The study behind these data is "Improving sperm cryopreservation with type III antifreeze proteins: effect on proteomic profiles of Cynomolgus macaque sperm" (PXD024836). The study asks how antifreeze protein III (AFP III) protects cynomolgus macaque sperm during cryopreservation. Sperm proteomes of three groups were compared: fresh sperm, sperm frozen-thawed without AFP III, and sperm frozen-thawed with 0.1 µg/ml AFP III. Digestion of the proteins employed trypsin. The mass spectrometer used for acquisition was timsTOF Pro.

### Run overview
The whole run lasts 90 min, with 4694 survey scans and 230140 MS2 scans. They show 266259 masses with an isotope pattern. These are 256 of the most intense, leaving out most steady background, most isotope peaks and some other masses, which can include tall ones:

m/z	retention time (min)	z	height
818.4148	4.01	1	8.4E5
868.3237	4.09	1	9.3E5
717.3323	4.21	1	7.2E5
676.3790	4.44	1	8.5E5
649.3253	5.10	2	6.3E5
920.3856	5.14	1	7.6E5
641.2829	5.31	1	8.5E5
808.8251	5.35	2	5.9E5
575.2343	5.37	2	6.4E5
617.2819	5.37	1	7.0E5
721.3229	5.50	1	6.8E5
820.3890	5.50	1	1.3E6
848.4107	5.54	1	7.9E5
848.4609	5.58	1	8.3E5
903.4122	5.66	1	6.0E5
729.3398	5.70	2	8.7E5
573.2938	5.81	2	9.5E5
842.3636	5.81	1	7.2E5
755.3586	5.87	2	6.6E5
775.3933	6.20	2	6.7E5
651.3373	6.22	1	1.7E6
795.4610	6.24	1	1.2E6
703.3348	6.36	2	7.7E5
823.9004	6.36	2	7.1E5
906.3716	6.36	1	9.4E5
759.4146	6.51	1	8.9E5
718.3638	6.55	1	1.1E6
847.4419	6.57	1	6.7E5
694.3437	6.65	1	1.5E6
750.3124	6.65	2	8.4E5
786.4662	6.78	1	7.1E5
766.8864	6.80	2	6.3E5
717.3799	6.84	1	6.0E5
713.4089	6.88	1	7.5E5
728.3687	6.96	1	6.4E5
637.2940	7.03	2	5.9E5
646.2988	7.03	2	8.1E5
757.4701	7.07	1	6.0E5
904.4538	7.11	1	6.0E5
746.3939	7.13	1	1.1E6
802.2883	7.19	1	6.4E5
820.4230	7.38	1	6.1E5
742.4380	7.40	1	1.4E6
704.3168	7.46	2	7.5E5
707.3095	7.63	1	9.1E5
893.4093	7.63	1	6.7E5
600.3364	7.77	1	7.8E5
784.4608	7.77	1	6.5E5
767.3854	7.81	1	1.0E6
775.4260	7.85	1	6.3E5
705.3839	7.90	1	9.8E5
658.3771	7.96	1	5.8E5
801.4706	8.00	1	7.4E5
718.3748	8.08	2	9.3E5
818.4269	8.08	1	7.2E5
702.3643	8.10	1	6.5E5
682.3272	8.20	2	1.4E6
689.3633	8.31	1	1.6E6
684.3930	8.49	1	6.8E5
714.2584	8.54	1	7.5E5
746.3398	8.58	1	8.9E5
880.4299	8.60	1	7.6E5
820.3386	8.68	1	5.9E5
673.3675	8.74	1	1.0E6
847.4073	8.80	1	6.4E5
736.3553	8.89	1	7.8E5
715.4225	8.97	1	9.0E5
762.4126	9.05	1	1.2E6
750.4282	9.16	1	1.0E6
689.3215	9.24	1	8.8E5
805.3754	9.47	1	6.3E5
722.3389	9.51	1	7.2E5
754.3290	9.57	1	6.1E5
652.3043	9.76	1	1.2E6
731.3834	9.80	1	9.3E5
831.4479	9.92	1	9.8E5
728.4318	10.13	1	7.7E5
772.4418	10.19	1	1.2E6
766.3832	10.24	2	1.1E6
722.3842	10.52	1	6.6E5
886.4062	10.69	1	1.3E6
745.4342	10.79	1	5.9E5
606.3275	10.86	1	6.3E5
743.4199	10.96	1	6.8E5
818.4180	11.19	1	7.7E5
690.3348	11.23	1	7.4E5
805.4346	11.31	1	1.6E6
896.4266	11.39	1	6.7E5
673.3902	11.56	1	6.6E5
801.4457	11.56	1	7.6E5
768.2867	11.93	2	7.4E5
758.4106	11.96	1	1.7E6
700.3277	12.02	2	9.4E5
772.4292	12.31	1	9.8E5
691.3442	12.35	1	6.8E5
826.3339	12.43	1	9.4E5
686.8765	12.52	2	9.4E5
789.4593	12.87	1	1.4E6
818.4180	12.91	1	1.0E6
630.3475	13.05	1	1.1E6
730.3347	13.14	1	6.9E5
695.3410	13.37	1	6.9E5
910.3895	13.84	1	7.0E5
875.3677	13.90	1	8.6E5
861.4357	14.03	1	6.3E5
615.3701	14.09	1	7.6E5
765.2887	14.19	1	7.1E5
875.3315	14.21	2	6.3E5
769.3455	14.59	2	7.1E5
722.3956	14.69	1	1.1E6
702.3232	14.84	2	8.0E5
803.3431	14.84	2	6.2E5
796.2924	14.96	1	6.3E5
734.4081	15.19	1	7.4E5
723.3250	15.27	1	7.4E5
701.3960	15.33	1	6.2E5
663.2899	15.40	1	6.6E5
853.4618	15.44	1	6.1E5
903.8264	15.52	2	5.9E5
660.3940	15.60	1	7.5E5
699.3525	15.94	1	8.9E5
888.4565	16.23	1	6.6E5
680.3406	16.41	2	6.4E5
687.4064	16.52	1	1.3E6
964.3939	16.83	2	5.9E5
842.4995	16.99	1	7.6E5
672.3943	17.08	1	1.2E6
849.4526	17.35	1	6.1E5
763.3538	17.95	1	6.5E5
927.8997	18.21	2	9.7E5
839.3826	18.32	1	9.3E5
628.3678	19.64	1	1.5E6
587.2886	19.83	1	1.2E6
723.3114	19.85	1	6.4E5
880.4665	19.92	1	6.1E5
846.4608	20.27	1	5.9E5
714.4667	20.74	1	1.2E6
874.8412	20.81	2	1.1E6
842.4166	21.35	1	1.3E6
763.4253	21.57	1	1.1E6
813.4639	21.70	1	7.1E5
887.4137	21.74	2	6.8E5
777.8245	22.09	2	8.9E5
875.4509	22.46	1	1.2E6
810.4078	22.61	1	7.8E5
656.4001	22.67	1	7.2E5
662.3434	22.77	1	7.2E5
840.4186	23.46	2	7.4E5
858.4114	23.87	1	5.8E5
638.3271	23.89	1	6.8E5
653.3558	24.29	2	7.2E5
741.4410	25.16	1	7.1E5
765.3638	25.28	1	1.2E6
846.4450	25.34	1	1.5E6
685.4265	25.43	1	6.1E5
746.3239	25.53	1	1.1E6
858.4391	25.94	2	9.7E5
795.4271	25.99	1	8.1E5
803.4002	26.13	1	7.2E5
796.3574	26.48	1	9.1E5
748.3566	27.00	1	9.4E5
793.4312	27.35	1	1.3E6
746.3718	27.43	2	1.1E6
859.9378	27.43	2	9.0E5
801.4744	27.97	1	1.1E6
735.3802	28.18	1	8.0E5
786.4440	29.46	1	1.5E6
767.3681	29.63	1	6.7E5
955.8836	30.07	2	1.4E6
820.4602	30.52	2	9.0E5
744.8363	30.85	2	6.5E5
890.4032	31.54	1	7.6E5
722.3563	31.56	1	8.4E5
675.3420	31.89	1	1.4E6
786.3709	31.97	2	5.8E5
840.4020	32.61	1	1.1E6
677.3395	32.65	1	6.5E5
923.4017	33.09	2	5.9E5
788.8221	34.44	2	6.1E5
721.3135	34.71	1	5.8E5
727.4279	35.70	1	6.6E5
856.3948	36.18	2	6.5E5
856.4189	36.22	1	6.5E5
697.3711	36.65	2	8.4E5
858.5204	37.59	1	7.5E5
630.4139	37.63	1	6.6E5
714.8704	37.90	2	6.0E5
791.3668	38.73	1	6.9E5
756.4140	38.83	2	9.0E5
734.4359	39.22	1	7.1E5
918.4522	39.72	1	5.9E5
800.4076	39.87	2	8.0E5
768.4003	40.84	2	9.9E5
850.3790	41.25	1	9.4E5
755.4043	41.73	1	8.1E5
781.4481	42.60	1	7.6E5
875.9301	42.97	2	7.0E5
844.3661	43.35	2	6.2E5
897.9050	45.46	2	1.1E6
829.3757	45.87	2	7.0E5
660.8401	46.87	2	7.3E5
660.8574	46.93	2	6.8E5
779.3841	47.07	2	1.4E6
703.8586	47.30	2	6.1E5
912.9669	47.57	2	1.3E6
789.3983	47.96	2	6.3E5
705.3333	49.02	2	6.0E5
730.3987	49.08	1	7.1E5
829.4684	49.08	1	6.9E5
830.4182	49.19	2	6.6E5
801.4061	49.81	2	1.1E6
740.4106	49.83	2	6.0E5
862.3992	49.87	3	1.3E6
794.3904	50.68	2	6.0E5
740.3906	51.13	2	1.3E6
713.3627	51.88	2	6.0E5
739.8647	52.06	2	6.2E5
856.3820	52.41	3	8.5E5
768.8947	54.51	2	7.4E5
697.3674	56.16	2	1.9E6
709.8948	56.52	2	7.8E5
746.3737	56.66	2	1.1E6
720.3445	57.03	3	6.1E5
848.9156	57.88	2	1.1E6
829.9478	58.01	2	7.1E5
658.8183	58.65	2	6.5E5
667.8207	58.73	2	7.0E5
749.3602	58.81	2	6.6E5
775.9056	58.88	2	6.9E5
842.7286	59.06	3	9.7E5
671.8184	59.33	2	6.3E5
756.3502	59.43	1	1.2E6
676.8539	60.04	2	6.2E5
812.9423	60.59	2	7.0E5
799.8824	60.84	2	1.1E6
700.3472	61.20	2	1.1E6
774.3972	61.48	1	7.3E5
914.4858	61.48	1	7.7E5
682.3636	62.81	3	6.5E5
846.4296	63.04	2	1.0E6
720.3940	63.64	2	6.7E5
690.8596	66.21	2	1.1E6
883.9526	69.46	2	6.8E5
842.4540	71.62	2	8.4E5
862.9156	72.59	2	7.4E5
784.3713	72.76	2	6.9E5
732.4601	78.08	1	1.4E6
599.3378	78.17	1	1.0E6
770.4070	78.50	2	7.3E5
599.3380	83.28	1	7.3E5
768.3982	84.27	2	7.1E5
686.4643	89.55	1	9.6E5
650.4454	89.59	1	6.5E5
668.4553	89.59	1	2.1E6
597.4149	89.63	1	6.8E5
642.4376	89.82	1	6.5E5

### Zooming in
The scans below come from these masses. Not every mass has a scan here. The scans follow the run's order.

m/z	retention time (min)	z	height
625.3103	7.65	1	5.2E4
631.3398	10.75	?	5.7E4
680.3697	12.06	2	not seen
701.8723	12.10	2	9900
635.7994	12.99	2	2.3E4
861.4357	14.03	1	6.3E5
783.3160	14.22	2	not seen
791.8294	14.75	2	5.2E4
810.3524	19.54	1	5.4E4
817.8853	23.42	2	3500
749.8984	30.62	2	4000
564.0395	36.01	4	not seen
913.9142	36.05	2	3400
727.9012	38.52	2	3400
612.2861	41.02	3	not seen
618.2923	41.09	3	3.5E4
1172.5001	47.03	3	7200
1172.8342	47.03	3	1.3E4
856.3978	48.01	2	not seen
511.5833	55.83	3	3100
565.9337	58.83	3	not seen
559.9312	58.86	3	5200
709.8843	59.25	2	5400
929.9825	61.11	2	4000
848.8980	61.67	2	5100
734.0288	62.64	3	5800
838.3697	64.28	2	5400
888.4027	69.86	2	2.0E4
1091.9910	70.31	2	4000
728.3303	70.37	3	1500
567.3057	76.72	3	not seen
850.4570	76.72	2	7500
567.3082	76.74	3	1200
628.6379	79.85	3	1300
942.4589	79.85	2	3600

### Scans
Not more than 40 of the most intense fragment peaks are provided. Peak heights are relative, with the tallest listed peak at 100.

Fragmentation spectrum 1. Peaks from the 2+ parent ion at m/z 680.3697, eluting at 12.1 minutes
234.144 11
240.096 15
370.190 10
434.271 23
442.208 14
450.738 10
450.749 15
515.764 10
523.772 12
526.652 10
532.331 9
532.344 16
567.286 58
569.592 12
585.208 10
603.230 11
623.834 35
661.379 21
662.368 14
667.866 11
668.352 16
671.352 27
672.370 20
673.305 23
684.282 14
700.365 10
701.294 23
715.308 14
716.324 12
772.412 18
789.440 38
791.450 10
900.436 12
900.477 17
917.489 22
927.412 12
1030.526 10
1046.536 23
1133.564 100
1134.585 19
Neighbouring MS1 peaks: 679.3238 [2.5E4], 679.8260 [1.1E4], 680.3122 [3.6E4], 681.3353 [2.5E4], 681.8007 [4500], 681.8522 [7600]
Putative IDs: {"LLSEQQEVKASK": "99%"}
Interpreted peaks: 234.14 = y2, 532.34 = y5, 661.38 = y6, 789.44 = y7, 917.49 = y8, 1046.54 = y9, 523.77 = y9^2+, 1133.56 = y10, 567.29 = y10^2+, 623.83 = y11^2+, 772.41 = y7-NH3, 900.48 = y8-NH3, 450.74 = y8-NH3^2+

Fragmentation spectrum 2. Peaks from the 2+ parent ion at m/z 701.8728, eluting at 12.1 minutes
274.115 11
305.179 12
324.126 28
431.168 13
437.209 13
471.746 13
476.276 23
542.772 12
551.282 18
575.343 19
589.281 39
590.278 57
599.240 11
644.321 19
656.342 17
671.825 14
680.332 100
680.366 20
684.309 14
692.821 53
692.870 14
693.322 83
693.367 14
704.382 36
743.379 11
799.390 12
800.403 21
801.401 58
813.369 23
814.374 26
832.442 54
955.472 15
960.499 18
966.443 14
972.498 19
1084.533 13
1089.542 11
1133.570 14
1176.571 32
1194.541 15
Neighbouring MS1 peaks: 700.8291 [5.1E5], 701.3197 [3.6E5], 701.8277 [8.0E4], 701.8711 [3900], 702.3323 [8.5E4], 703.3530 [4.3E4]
Relative to scan 1, this peptide measures about 43.01 Da heavier. Moved by the same mass: scan 1's y5 to 575.34, y6 to 704.38, y7 to 832.44, y8 to 960.50, y9 to 1089.54.
Putative IDs: {"LLSEQQEVK[+43.0058]ASK": "90%"}
Interpreted peaks: 305.18 = y3, 476.28 = y4, 575.34 = y5, 704.38 = y6, 832.44 = y7, 960.50 = y8, 1089.54 = y9, 1176.57 = y10, 471.75 = y8-H2O^2+, 692.87 = precursor-H2O^2+, 693.37 = precursor-NH3^2+

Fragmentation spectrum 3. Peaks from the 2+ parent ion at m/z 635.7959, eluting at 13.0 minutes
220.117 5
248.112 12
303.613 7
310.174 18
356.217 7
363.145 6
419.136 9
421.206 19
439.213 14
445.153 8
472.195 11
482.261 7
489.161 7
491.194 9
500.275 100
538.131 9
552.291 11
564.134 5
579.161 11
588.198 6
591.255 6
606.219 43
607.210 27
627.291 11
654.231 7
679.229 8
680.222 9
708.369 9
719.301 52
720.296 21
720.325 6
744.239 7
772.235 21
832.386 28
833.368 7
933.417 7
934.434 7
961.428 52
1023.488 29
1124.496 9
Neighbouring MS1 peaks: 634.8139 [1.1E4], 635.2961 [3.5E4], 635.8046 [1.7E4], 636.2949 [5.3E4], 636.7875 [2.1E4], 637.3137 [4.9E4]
Putative IDs: {"QHNE[-18.0106]DILEYK": "15%", "QHNED[-18.0106]ILEYK": "10%"}
These differ only in where the modification sits.
Interpreted peaks for the leading candidate: 310.17 = y2, 439.21 = y3, 552.29 = y4, 491.19 = b4, 606.22 = b5, 303.61 = b5^2+, 719.30 = b6, 832.39 = b7, 961.43 = b8, 1124.50 = b9, 421.21 = y3-H2O, 248.11 = b2-H2O, 627.29 = precursor-NH3^2+, 356.22 = int(ILE)

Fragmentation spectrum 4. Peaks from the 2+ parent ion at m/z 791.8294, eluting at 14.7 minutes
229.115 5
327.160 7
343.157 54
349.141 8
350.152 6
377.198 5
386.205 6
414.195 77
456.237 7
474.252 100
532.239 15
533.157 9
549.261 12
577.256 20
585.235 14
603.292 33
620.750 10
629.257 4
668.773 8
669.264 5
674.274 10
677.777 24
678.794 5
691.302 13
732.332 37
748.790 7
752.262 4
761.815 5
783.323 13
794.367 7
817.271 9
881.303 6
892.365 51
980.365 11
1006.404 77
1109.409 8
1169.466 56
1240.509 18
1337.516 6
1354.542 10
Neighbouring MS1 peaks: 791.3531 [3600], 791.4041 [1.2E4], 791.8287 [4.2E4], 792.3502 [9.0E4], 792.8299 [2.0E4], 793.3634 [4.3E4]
Putative IDs: {"DINAYNC[+57.0215]EEPTEK": "99%"}
Interpreted peaks: 377.20 = y3, 474.25 = y4, 603.29 = y5, 732.33 = y6, 892.37 = y7, 1006.40 = y8, 1169.47 = y9, 585.24 = y9^2+, 1240.51 = y10, 620.75 = y10^2+, 1354.54 = y11, 677.78 = y11^2+, 229.12 = b2, 343.16 = b3, 414.20 = b4, 577.26 = b5, 691.30 = b6, 980.37 = b8, 1109.41 = b9, 456.24 = y4-H2O, 1337.52 = y11-NH3, 668.77 = y11-H2O^2+, 669.26 = y11-NH3^2+, 674.27 = b6-NH3, 549.26 = a5, 783.32 = precursor-NH3^2+, 533.16 = int(NC[+57.0215]EE)

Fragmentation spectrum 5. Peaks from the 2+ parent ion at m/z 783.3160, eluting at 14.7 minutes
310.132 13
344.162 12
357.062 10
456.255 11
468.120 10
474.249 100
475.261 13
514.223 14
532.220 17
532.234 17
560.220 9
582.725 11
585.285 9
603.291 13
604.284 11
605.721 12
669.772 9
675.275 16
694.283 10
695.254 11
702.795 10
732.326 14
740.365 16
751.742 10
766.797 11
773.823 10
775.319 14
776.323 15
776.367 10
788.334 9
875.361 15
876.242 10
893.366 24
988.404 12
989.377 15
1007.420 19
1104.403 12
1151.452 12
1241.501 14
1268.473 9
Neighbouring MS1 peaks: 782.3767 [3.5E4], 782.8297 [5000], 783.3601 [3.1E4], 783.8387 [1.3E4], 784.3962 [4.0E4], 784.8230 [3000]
Putative IDs: {"DINAYN[-17.0265]C[+57.0215]EEPTEK": "25%", "DIN[-17.0265]AYNC[+57.0215]EEPTEK": "10%"}
These differ only in where the modification sits.
Interpreted peaks for the leading candidate: 474.25 = y4, 603.29 = y5, 989.38 = y8, 585.29 = y5-H2O, 875.36 = y7-NH3

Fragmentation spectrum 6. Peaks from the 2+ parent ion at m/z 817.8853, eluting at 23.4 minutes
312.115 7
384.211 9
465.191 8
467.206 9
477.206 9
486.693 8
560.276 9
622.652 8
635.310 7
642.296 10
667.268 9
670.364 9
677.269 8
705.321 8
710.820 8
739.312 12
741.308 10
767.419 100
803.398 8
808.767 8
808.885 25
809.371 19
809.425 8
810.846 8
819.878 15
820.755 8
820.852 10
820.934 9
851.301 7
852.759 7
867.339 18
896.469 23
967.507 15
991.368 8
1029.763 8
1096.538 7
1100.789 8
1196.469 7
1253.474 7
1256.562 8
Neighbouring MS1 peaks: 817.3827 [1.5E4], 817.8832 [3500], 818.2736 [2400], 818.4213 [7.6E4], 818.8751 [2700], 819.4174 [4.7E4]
Putative IDs: {"TLYC[+57.0215]EAEPPPTVEK at M+1": "90%"}
Interpreted peaks: 670.36 = y6, 767.42 = y7, 384.21 = y7^2+, 896.47 = y8, 967.51 = y9, 1096.54 = y10, 1256.56 = y11, 667.27 = b5, 867.34 = b7, 808.89 = precursor-NH3^2+

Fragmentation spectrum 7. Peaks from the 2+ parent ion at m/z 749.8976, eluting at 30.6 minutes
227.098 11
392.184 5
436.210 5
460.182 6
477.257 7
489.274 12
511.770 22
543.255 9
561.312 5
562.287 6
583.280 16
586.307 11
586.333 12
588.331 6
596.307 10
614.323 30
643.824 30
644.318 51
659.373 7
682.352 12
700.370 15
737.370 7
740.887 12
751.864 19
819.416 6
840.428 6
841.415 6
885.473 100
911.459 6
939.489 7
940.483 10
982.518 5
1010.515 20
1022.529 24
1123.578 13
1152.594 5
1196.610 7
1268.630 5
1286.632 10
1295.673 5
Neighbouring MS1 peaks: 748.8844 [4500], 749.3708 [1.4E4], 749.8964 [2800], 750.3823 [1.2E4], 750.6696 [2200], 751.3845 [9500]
Putative IDs: {"VIYTHPEVAWVGK": "99%"}
Interpreted peaks: 489.27 = y4, 659.37 = y6, 885.47 = y8, 1022.53 = y9, 511.77 = y9^2+, 1123.58 = y10, 562.29 = y10^2+, 1286.63 = y11, 643.82 = y11^2+, 700.37 = y12^2+, 477.26 = b4, 614.32 = b5, 840.43 = b7, 939.49 = b8, 1010.52 = b9, 1196.61 = b10, 1295.67 = b11, 1268.63 = y11-H2O, 596.31 = b5-H2O, 586.33 = a5, 740.89 = precursor-H2O^2+, 227.10 = int(PE), 583.28 = int(PEVAW), 682.35 = int(PEVAWV)

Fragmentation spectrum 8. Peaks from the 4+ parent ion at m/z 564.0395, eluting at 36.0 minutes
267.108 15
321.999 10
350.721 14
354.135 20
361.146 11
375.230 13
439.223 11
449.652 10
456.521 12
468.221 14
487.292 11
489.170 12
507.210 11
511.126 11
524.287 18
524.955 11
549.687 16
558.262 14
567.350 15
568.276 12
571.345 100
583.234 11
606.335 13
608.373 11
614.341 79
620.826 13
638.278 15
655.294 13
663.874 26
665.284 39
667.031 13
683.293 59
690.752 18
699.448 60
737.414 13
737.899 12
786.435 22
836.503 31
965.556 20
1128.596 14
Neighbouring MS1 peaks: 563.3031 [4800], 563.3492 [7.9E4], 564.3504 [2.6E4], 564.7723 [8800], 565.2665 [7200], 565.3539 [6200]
Putative IDs: {"HTDLESPFVVYEHKPVSLR": "99%"}
Interpreted peaks: 375.23 = y3, 571.35 = y5, 699.45 = y6, 836.50 = y7, 965.56 = y8, 1128.60 = y9, 614.34 = y10^2+, 663.87 = y11^2+, 737.41 = y12^2+, 524.29 = y13^3+, 354.14 = b3, 683.29 = b6, 665.28 = b6-H2O, 655.29 = a6, 267.11 = int(EH), 558.26 = int(YEHK)

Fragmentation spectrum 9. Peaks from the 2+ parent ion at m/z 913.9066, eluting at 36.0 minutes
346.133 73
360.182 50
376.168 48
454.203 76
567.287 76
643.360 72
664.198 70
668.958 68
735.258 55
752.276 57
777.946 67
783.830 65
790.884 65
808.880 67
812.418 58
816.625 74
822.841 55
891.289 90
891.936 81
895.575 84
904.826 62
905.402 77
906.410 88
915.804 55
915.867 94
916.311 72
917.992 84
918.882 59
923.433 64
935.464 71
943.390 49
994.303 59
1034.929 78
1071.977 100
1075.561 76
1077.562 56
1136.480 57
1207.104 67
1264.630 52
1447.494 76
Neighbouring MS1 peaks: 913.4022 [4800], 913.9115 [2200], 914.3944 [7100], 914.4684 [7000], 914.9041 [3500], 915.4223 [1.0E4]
Putative IDs: {"VGSC[+57.0215]C[+57.0215]TSPNPTVC[+57.0215]FLK": "60%"}
Interpreted peaks: 567.29 = y4, 1075.56 = y9, 752.28 = b7, 783.83 = y13-NH3^2+, 905.40 = precursor-NH3^2+

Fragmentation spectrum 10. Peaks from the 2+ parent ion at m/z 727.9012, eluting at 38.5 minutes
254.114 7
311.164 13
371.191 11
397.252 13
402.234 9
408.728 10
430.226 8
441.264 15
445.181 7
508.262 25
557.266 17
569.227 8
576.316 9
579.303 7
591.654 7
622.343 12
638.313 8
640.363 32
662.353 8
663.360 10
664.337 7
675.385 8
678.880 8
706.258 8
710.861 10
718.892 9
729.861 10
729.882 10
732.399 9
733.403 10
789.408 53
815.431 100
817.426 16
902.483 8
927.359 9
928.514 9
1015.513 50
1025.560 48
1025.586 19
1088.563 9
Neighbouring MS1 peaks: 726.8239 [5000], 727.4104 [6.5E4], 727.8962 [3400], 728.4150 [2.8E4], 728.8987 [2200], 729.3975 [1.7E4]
Putative IDs: {"LTNTPIPGTYHLK": "75%"}
Interpreted peaks: 397.25 = y3, 815.43 = y7, 928.51 = y8, 1025.59 = y9, 430.23 = b4, 640.36 = b6, 662.35 = y12-H2O^2+, 311.16 = b3-H2O, 622.34 = b6-H2O, 402.23 = a4, 718.89 = precursor-H2O^2+

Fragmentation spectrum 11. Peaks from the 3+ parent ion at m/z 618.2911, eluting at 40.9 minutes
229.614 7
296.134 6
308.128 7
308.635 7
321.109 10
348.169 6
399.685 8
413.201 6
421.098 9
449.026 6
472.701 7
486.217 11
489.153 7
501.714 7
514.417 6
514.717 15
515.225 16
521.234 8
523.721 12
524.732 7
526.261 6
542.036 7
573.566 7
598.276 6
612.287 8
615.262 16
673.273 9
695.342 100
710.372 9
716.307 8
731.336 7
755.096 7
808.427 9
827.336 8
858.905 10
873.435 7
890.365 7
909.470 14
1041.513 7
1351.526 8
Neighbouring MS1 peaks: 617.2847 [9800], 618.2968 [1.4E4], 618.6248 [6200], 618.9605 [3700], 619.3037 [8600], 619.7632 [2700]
Putative IDs: {"HGPGHETPMTIPEFFR": "90%"}
Interpreted peaks: 695.34 = y5, 808.43 = y6, 909.47 = y7, 486.22 = b5, 615.26 = b6, 308.13 = b6^2+, 716.31 = b7, 472.70 = b9^2+, 612.29 = precursor-H2O^3+, 521.23 = int(PEFF)

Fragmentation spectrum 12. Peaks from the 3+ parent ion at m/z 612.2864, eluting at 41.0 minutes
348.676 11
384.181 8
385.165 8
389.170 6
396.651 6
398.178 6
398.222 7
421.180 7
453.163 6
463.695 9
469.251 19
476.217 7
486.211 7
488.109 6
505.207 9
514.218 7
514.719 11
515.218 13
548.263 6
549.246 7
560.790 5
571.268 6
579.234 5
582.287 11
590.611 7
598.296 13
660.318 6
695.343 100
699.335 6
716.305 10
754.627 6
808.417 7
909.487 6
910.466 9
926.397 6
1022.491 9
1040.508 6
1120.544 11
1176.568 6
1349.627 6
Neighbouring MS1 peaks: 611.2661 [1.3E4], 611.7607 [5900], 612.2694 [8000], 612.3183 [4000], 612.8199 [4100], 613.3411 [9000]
Putative IDs: {"HGPGHE[-18.0106]TPMTIPEFFR": "25%", "HGPGHET[-18.0106]PMTIPEFFR": "10%"}
These differ only in where the modification sits.
Interpreted peaks for the leading candidate: 469.25 = y3, 598.30 = y4, 695.34 = y5, 808.42 = y6, 909.49 = y7, 1040.51 = y8, 1349.63 = y11, 486.21 = b5, 398.18 = b8^2+, 926.40 = b9, 463.70 = b9^2+, 514.22 = b10^2+, 1022.49 = y8-H2O, 1120.54 = y9-NH3, 579.23 = b6-H2O, 389.17 = b8-H2O^2+, 505.21 = b10-H2O^2+

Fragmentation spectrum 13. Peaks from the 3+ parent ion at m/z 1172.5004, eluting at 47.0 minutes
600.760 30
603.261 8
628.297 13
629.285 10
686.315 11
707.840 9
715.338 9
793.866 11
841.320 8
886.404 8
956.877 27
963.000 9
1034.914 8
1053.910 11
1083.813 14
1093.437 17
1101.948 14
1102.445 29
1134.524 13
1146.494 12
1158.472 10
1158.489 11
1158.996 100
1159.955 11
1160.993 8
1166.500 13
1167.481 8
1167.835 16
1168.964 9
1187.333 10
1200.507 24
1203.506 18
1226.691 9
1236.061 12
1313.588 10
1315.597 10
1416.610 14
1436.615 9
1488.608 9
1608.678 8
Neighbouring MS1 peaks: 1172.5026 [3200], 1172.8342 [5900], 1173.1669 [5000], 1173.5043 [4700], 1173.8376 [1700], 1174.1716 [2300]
Putative IDs: {"NAVQQSPEHDPC[+57.0215]GC[+57.0215]YSVSSVLPGC[+57.0215]AEPWNNR": "60%"}
Interpreted peaks: 886.40 = y7, 1200.51 = y10, 600.76 = y10^2+, 1313.59 = y11, 793.87 = y14^2+, 628.30 = b6, 1101.95 = b20^2+, 1158.49 = b21^2+, 956.88 = b17-NH3^2+, 1093.44 = b20-NH3^2+, 1166.50 = precursor-H2O^3+, 1102.45 = b20^2+ isotope

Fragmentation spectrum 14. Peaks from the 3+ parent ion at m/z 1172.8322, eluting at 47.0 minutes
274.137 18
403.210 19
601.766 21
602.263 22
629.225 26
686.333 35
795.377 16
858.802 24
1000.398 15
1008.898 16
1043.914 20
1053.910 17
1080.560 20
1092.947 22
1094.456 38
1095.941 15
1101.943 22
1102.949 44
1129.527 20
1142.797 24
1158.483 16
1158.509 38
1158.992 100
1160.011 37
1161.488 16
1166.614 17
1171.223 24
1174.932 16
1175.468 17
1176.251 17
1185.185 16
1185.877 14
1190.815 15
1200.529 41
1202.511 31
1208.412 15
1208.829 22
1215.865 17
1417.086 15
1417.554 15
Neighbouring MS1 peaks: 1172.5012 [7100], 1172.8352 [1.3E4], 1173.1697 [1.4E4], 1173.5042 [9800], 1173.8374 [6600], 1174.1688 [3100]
Putative IDs: none found

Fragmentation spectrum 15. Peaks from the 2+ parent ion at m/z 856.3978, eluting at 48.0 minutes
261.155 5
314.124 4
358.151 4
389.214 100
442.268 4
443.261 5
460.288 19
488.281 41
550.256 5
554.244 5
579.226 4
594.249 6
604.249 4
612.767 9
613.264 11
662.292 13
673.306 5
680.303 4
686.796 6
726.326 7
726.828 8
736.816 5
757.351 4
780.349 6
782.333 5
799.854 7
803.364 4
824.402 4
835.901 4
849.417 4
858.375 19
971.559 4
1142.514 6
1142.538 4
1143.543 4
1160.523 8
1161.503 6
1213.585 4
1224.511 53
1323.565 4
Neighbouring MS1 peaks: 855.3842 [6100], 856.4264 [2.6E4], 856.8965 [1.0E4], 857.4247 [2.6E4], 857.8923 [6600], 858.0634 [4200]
Putative IDs: {"IFQVPSEMTEDIM[+15.9949]R": "90%"}
Interpreted peaks: 550.26 = y4, 780.35 = y6, 1224.51 = y10, 662.29 = y11^2+, 726.33 = y12^2+, 799.85 = y13^2+, 261.16 = b2, 389.21 = b3, 488.28 = b4, 604.25 = y10-NH3^2+, 460.29 = a4, 824.40 = precursor-CH4SO^2+, 726.83 = y12^2+ isotope

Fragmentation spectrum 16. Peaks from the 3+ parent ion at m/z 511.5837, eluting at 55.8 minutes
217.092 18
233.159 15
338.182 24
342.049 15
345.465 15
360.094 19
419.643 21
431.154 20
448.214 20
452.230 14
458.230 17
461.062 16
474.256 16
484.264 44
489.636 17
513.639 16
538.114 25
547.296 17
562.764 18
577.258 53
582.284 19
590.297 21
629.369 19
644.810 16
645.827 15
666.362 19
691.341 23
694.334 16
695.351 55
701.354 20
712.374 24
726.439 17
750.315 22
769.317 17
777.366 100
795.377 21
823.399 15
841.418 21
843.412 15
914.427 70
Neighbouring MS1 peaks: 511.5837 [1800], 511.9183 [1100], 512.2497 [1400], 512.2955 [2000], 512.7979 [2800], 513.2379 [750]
Putative IDs: {"MLFNIHSLEWDK": "99%"}
Interpreted peaks: 448.21 = y3, 577.26 = y4, 777.37 = y6, 914.43 = y7, 644.81 = y10^2+, 701.35 = y11^2+, 843.41 = b7, 562.76 = y9-NH3^2+, 431.15 = int(EWD)

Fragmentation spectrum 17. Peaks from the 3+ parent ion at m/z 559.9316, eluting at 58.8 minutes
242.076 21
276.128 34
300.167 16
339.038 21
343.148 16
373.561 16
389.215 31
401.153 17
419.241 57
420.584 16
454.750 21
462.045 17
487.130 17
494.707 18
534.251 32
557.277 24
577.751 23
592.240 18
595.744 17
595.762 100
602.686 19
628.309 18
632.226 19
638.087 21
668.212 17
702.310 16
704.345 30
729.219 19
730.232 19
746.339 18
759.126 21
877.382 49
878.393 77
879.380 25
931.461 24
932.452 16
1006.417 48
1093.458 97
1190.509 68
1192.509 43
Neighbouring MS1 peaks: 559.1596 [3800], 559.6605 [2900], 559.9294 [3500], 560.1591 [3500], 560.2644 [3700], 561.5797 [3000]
Putative IDs: {"IFQVPSEMT[-18.0106]EDIMR": "40%", "IFQVPSEMTED[-18.0106]IMR": "25%", "IFQVPSEMTE[-18.0106]DIMR": "20%"}
These differ only in where the modification sits.
Interpreted peaks for the leading candidate: 419.24 = y3, 746.34 = y6, 877.38 = y7, 1006.42 = y8, 1093.46 = y9, 1190.51 = y10, 595.76 = y10^2+, 389.22 = b3, 932.45 = b8, 494.71 = y8-H2O^2+

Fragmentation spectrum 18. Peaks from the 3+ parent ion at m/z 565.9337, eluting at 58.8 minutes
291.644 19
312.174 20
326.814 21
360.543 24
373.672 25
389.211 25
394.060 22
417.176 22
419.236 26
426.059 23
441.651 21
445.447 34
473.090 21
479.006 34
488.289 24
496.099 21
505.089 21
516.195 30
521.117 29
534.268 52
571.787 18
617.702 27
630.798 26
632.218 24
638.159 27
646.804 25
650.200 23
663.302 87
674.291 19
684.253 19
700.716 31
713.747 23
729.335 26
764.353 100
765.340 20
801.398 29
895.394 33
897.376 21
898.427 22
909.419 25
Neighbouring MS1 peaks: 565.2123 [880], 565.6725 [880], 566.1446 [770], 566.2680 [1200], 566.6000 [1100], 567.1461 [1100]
Compared with scan 15, the neutral mass is about 16.00 Da lighter. Recurring here: scan 15's b3 and b4. Shifted by that mass: that scan's y6 to 764.35.
Putative IDs: {"IFQVPSEMTEDIMR": "99%"}
Interpreted peaks: 419.24 = y3, 534.27 = y4, 663.30 = y5, 764.35 = y6, 895.39 = y7, 389.21 = b3, 488.29 = b4, 801.40 = b7, 373.67 = y6-H2O^2+

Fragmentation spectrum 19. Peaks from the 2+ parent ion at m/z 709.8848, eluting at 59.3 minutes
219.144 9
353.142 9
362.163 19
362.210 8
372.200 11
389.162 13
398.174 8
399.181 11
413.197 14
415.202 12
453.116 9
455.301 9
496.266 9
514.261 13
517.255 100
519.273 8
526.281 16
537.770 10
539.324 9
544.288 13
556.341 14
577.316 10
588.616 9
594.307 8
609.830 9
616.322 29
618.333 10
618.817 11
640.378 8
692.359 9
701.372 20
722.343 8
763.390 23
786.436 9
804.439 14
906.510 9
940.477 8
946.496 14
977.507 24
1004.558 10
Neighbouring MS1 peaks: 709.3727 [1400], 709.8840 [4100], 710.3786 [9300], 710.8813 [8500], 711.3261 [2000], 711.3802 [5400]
Putative IDs: no peptide assigned

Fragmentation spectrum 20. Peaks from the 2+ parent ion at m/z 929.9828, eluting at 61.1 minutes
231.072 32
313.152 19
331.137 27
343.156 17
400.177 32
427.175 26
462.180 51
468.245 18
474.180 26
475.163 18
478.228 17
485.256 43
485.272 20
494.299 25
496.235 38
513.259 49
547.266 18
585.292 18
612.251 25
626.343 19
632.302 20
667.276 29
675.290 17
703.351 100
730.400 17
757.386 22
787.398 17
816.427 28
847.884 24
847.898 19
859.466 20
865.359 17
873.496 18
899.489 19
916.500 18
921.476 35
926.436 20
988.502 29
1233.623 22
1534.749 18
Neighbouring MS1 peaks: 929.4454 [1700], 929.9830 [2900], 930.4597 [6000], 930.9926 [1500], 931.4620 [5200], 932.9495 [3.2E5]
Putative IDs: {"DNLGIIETSGDIEKLAK[+43.0058]": "40%"}
Interpreted peaks: 916.50 = y8, 1233.62 = y11, 730.40 = y13^2+, 343.16 = b3, 400.18 = b4, 513.26 = b5, 626.34 = b6, 496.24 = b5-NH3, 926.44 = b9-NH3, 921.48 = precursor-NH3^2+

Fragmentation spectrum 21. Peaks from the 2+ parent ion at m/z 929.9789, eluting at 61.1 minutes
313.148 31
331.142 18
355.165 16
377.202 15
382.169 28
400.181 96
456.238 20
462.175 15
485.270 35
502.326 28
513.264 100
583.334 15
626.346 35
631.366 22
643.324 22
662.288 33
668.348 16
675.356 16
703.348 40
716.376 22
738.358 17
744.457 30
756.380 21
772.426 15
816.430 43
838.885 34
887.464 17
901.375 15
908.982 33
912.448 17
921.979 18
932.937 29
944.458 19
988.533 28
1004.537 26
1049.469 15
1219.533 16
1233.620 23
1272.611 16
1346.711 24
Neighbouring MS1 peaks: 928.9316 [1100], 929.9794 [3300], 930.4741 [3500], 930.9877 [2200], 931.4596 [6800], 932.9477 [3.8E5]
Putative IDs: {"DNLGIIETSGDIEK[+43.0058]LAK": "30%", "DNLGIIETSGDIEKLAK[+43.0058]": "10%"}
These differ only in where the modification sits.
Interpreted peaks for the leading candidate: 502.33 = y4, 631.37 = y5, 744.46 = y6, 1233.62 = y11, 1346.71 = y12, 400.18 = b4, 513.26 = b5, 626.35 = b6, 382.17 = b4-H2O, 738.36 = b7-NH3, 485.27 = a5

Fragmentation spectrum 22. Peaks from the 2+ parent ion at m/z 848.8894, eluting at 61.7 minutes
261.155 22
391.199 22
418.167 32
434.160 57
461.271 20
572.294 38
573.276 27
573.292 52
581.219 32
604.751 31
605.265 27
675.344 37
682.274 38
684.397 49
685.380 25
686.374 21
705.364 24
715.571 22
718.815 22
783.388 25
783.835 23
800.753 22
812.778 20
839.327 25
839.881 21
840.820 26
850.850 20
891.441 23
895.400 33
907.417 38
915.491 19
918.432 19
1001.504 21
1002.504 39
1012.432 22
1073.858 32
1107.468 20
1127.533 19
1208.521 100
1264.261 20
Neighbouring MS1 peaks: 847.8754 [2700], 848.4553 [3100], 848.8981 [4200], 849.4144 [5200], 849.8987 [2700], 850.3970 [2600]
Putative IDs: unidentified

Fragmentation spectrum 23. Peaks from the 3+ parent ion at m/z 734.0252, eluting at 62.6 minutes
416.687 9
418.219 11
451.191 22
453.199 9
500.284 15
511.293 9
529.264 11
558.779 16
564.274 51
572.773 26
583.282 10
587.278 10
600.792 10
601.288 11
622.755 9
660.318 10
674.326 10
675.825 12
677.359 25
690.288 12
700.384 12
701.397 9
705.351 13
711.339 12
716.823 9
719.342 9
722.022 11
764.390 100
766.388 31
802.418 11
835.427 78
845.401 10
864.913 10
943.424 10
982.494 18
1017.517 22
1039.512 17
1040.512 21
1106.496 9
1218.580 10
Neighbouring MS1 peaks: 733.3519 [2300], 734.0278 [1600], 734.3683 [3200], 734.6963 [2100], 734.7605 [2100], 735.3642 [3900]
Putative IDs: {"LIFHSFGGGTGSGFASLLM[+15.9949]ER": "99%"}
Interpreted peaks: 451.19 = y3, 564.27 = y4, 677.36 = y5, 764.39 = y6, 835.43 = y7, 418.22 = y7^2+, 982.49 = y8, 1039.51 = y9, 845.40 = y17^2+, 511.29 = b4, 802.42 = b7, 1017.52 = b10, 1218.58 = b13, 583.28 = y11-H2O^2+, 719.34 = y15-H2O^2+, 600.79 = b13-H2O^2+, 674.33 = b14-H2O^2+, 601.29 = b13-H2O^2+ isotope, 1040.51 = y9 isotope

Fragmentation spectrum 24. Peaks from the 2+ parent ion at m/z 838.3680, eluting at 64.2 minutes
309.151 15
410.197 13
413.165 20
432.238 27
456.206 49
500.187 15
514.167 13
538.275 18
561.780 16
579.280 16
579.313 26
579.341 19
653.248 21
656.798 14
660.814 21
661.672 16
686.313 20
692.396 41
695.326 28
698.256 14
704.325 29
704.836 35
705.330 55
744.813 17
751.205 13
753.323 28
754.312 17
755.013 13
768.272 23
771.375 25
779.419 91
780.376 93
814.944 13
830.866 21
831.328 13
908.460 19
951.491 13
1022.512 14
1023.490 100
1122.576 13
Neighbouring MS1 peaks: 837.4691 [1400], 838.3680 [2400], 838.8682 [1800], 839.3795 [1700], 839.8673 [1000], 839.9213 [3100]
Putative IDs: {"AVSS[+79.9663]EVDESLFGDIK": "90%", "AVS[+79.9663]SEVDESLFGDIK": "5%"}
These differ only in where the modification sits.
Interpreted peaks for the leading candidate: 432.24 = y4, 579.31 = y5, 692.40 = y6, 779.42 = y7, 908.46 = y8, 1023.49 = y9, 1122.58 = y10, 561.78 = y10^2+, 753.32 = y13^2+, 653.25 = b6, 768.27 = b7, 660.81 = y12-H3PO4^2+, 704.33 = y13-H3PO4^2+, 744.81 = y13-NH3^2+, 456.21 = b5-H3PO4

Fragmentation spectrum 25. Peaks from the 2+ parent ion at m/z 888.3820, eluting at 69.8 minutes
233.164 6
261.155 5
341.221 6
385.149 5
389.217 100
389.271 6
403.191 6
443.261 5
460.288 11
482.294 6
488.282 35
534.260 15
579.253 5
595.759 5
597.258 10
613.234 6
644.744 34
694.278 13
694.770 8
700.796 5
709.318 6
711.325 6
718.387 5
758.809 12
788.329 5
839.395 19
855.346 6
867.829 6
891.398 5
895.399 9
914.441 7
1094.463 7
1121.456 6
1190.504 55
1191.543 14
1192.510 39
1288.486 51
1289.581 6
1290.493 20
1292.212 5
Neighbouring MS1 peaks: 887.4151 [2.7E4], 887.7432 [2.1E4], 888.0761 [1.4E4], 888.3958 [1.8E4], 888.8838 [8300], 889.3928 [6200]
Relative to scan 18, this peptide measures about 79.97 Da heavier. Shared peaks include scan 18's b3, b4, y4 and y7.
Putative IDs: {"IFQVPS[+79.9663]EMTEDIMR": "85%"}
Interpreted peaks: 534.26 = y4, 895.40 = y7, 1288.49 = y10, 644.74 = y10^2+, 694.28 = y11^2+, 261.16 = b2, 389.22 = b3, 488.28 = b4, 1190.50 = y10-H3PO4, 595.76 = y10-H3PO4^2+, 1289.58 = y11-H3PO4, 709.32 = y12-H3PO4^2+, 914.44 = b8-H3PO4, 233.16 = a2, 460.29 = a4, 839.40 = precursor-H3PO4^2+

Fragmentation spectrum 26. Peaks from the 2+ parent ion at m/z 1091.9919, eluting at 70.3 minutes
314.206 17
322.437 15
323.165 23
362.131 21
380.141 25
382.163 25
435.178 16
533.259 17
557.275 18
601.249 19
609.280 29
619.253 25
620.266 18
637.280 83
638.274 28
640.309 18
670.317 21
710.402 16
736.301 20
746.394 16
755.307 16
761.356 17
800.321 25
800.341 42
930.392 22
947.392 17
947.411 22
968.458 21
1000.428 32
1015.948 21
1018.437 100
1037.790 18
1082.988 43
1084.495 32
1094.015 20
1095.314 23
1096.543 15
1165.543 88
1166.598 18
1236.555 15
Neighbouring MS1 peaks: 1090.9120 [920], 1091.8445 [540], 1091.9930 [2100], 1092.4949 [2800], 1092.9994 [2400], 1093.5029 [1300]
Putative IDs: {"YSESGIYFAPMADSLQEFK": "90%"}
Interpreted peaks: 1165.54 = y10, 380.14 = b3, 637.28 = b6, 800.34 = b7, 947.41 = b8, 1018.44 = b9, 533.26 = y4-H2O, 362.13 = b3-H2O, 1000.43 = b9-H2O, 609.28 = a6, 1082.99 = precursor-H2O^2+

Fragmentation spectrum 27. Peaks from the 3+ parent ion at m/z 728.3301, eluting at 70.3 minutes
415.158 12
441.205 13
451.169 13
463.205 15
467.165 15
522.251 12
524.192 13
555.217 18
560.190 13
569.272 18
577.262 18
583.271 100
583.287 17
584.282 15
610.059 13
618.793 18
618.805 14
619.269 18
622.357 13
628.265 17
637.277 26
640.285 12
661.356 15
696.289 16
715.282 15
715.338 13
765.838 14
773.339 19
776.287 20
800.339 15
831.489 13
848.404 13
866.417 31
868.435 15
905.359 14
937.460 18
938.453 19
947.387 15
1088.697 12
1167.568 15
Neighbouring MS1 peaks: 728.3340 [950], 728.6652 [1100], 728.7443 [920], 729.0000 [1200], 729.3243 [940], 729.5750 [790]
Putative IDs: {"YSESGIYFAPMADSLQEFK": "90%"}
Interpreted peaks: 866.42 = y7, 937.46 = y8, 583.29 = y10^2+, 618.81 = y11^2+, 467.17 = b4, 524.19 = b5, 637.28 = b6, 800.34 = b7, 848.40 = y7-H2O, 619.27 = b6-H2O, 415.16 = int(PMAD)

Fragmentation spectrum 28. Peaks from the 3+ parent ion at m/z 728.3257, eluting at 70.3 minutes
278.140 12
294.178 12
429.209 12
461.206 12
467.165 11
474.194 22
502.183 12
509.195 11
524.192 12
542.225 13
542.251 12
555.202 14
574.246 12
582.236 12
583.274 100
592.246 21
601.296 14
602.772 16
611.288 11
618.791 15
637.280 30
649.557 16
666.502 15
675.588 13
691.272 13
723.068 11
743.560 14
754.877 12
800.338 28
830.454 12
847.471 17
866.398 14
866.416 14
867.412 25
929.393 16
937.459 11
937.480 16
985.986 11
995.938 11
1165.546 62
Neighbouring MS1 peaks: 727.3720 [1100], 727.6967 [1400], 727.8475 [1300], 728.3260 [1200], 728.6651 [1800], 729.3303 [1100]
Same precursor as scan 27 and at about the same time. The peaks in common include that scan's b4, b5, b6, b7, y7, y8, y10^2+ and y11^2+.
Putative IDs: {"YSESGIYFAPMADSLQEFK": "90%"}
Interpreted peaks: 294.18 = y2, 866.42 = y7, 937.46 = y8, 1165.55 = y10, 583.27 = y10^2+, 618.79 = y11^2+, 467.17 = b4, 524.19 = b5, 637.28 = b6, 800.34 = b7, 929.39 = b8-H2O

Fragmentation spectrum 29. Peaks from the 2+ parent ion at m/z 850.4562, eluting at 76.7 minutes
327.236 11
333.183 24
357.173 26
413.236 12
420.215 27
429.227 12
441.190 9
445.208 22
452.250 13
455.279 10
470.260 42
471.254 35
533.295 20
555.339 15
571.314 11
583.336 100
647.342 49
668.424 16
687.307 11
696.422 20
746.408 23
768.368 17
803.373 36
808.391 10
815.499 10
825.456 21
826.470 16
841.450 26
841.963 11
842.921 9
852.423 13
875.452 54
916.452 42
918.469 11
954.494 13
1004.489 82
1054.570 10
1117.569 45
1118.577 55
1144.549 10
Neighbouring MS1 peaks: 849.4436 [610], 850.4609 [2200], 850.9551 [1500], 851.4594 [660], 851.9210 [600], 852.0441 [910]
Putative IDs: {"LGALDILEEVNLSGTR": "98%"}
Interpreted peaks: 333.18 = y3, 420.22 = y4, 533.30 = y5, 647.34 = y6, 746.41 = y7, 875.45 = y8, 1004.49 = y9, 1117.57 = y10, 470.26 = b5, 583.34 = b6, 696.42 = b7, 825.46 = b8, 954.49 = b9, 429.23 = y8-H2O^2+, 452.25 = b5-H2O, 668.42 = a7, 841.45 = precursor-H2O^2+, 357.17 = int(GALD), 413.24 = int(ALDI), 455.28 = int(LDIL), 1118.58 = y10 isotope

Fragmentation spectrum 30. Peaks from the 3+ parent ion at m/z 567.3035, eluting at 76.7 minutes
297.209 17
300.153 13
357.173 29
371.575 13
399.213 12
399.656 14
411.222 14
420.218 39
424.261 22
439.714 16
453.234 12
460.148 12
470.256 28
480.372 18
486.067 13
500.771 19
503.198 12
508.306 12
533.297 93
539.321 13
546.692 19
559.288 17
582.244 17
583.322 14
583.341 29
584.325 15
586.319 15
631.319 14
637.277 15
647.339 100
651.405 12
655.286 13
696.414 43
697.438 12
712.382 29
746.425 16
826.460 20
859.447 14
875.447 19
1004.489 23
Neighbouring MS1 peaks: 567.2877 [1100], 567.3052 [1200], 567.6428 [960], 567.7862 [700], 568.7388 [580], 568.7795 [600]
Same neutral mass as scan 29, in a different charge state and at about the same time. The peaks in common include that scan's b5, b6, b7, y4, y5, y6, y8 and y9.
Putative IDs: {"LGALDILEEVNLSGTR": "99%"}
Interpreted peaks: 420.22 = y4, 533.30 = y5, 647.34 = y6, 875.45 = y8, 1004.49 = y9, 559.29 = y10^2+, 470.26 = b5, 583.34 = b6, 696.41 = b7, 300.15 = int(ALD), 357.17 = int(GALD)

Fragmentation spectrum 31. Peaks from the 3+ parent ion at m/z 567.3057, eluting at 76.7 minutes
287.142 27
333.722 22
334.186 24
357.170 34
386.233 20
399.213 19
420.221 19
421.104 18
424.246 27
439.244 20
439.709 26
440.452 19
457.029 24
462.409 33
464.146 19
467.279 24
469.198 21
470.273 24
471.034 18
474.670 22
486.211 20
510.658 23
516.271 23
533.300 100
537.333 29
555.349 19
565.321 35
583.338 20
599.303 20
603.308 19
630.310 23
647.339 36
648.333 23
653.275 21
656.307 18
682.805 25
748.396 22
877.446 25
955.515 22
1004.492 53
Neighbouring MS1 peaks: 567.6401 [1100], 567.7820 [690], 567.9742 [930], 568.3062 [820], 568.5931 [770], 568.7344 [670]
The same neutral mass as scan 29, at another charge and at about the same time. The peaks in common include that scan's b6, y4, y5, y6 and y9.
Putative IDs: {"LGALDILEEVNLSGTR": "90%"}
Interpreted peaks: 420.22 = y4, 533.30 = y5, 647.34 = y6, 1004.49 = y9, 583.34 = b6, 516.27 = y5-NH3, 630.31 = y6-NH3, 565.32 = b6-H2O, 555.35 = a6

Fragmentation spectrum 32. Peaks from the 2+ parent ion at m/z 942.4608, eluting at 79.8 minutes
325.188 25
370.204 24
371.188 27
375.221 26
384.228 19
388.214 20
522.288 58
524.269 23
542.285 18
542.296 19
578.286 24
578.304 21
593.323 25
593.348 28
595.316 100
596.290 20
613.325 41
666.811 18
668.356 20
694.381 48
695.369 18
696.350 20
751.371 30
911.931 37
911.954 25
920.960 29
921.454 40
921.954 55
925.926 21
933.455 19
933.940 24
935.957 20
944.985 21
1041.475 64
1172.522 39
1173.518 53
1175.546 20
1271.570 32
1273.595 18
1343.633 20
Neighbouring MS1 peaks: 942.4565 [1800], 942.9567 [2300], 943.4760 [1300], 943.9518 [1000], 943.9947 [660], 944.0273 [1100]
Putative IDs: {"EQLK[+43.0058]AVMDDFAAFVEK": "90%"}
Interpreted peaks: 375.22 = y3, 522.29 = y4, 593.32 = y5, 1041.48 = y9, 1172.52 = y10, 1271.57 = y11, 371.19 = b3, 542.30 = b4, 613.33 = b5, 595.32 = b5-H2O, 596.29 = b5-NH3, 694.38 = b6-H2O, 695.37 = b6-NH3, 1273.60 = b11-H2O, 933.46 = precursor-H2O^2+, 933.94 = precursor-NH3^2+, 1173.52 = y10 isotope

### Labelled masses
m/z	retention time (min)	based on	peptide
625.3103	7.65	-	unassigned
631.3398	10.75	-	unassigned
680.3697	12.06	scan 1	LLSEQQEVKASK
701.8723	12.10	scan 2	LLSEQQEVK[+43.0058]ASK
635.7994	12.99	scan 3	QHNE[-18.0106]DILEYK (only a guess)
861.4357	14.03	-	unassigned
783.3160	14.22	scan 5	DINAYN[-17.0265]C[+57.0215]EEPTEK (only a guess)
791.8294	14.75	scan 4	DINAYNC[+57.0215]EEPTEK
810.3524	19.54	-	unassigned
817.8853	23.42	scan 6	TLYC[+57.0215]EAEPPPTVEK at M+1
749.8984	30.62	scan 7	VIYTHPEVAWVGK
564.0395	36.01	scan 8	HTDLESPFVVYEHKPVSLR
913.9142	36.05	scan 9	VGSC[+57.0215]C[+57.0215]TSPNPTVC[+57.0215]FLK (uncertain)
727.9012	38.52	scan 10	LTNTPIPGTYHLK (uncertain)
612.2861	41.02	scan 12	HGPGHE[-18.0106]TPMTIPEFFR (only a guess)
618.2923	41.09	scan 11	HGPGHETPMTIPEFFR
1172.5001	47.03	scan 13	NAVQQSPEHDPC[+57.0215]GC[+57.0215]YSVSSVLPGC[+57.0215]AEPWNNR (uncertain)
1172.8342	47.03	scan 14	unassigned
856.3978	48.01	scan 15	IFQVPSEMTEDIM[+15.9949]R
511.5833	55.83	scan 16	MLFNIHSLEWDK
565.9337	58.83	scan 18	IFQVPSEMTEDIMR
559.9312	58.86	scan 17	IFQVPSEMT[-18.0106]EDIMR (site uncertain)
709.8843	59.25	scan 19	unassigned
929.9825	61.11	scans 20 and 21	DNLGIIETSGDIEKLAK[+43.0058] (only a guess)
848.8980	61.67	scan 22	unassigned
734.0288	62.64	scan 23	LIFHSFGGGTGSGFASLLM[+15.9949]ER
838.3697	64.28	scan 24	AVSS[+79.9663]EVDESLFGDIK (site uncertain)
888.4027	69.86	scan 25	IFQVPS[+79.9663]EMTEDIMR
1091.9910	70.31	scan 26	YSESGIYFAPMADSLQEFK
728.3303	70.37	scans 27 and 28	YSESGIYFAPMADSLQEFK
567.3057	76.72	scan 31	LGALDILEEVNLSGTR
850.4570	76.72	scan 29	LGALDILEEVNLSGTR
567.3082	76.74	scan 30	LGALDILEEVNLSGTR
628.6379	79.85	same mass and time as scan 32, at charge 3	EQLK[+43.0058]AVMDDFAAFVEK
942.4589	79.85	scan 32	EQLK[+43.0058]AVMDDFAAFVEK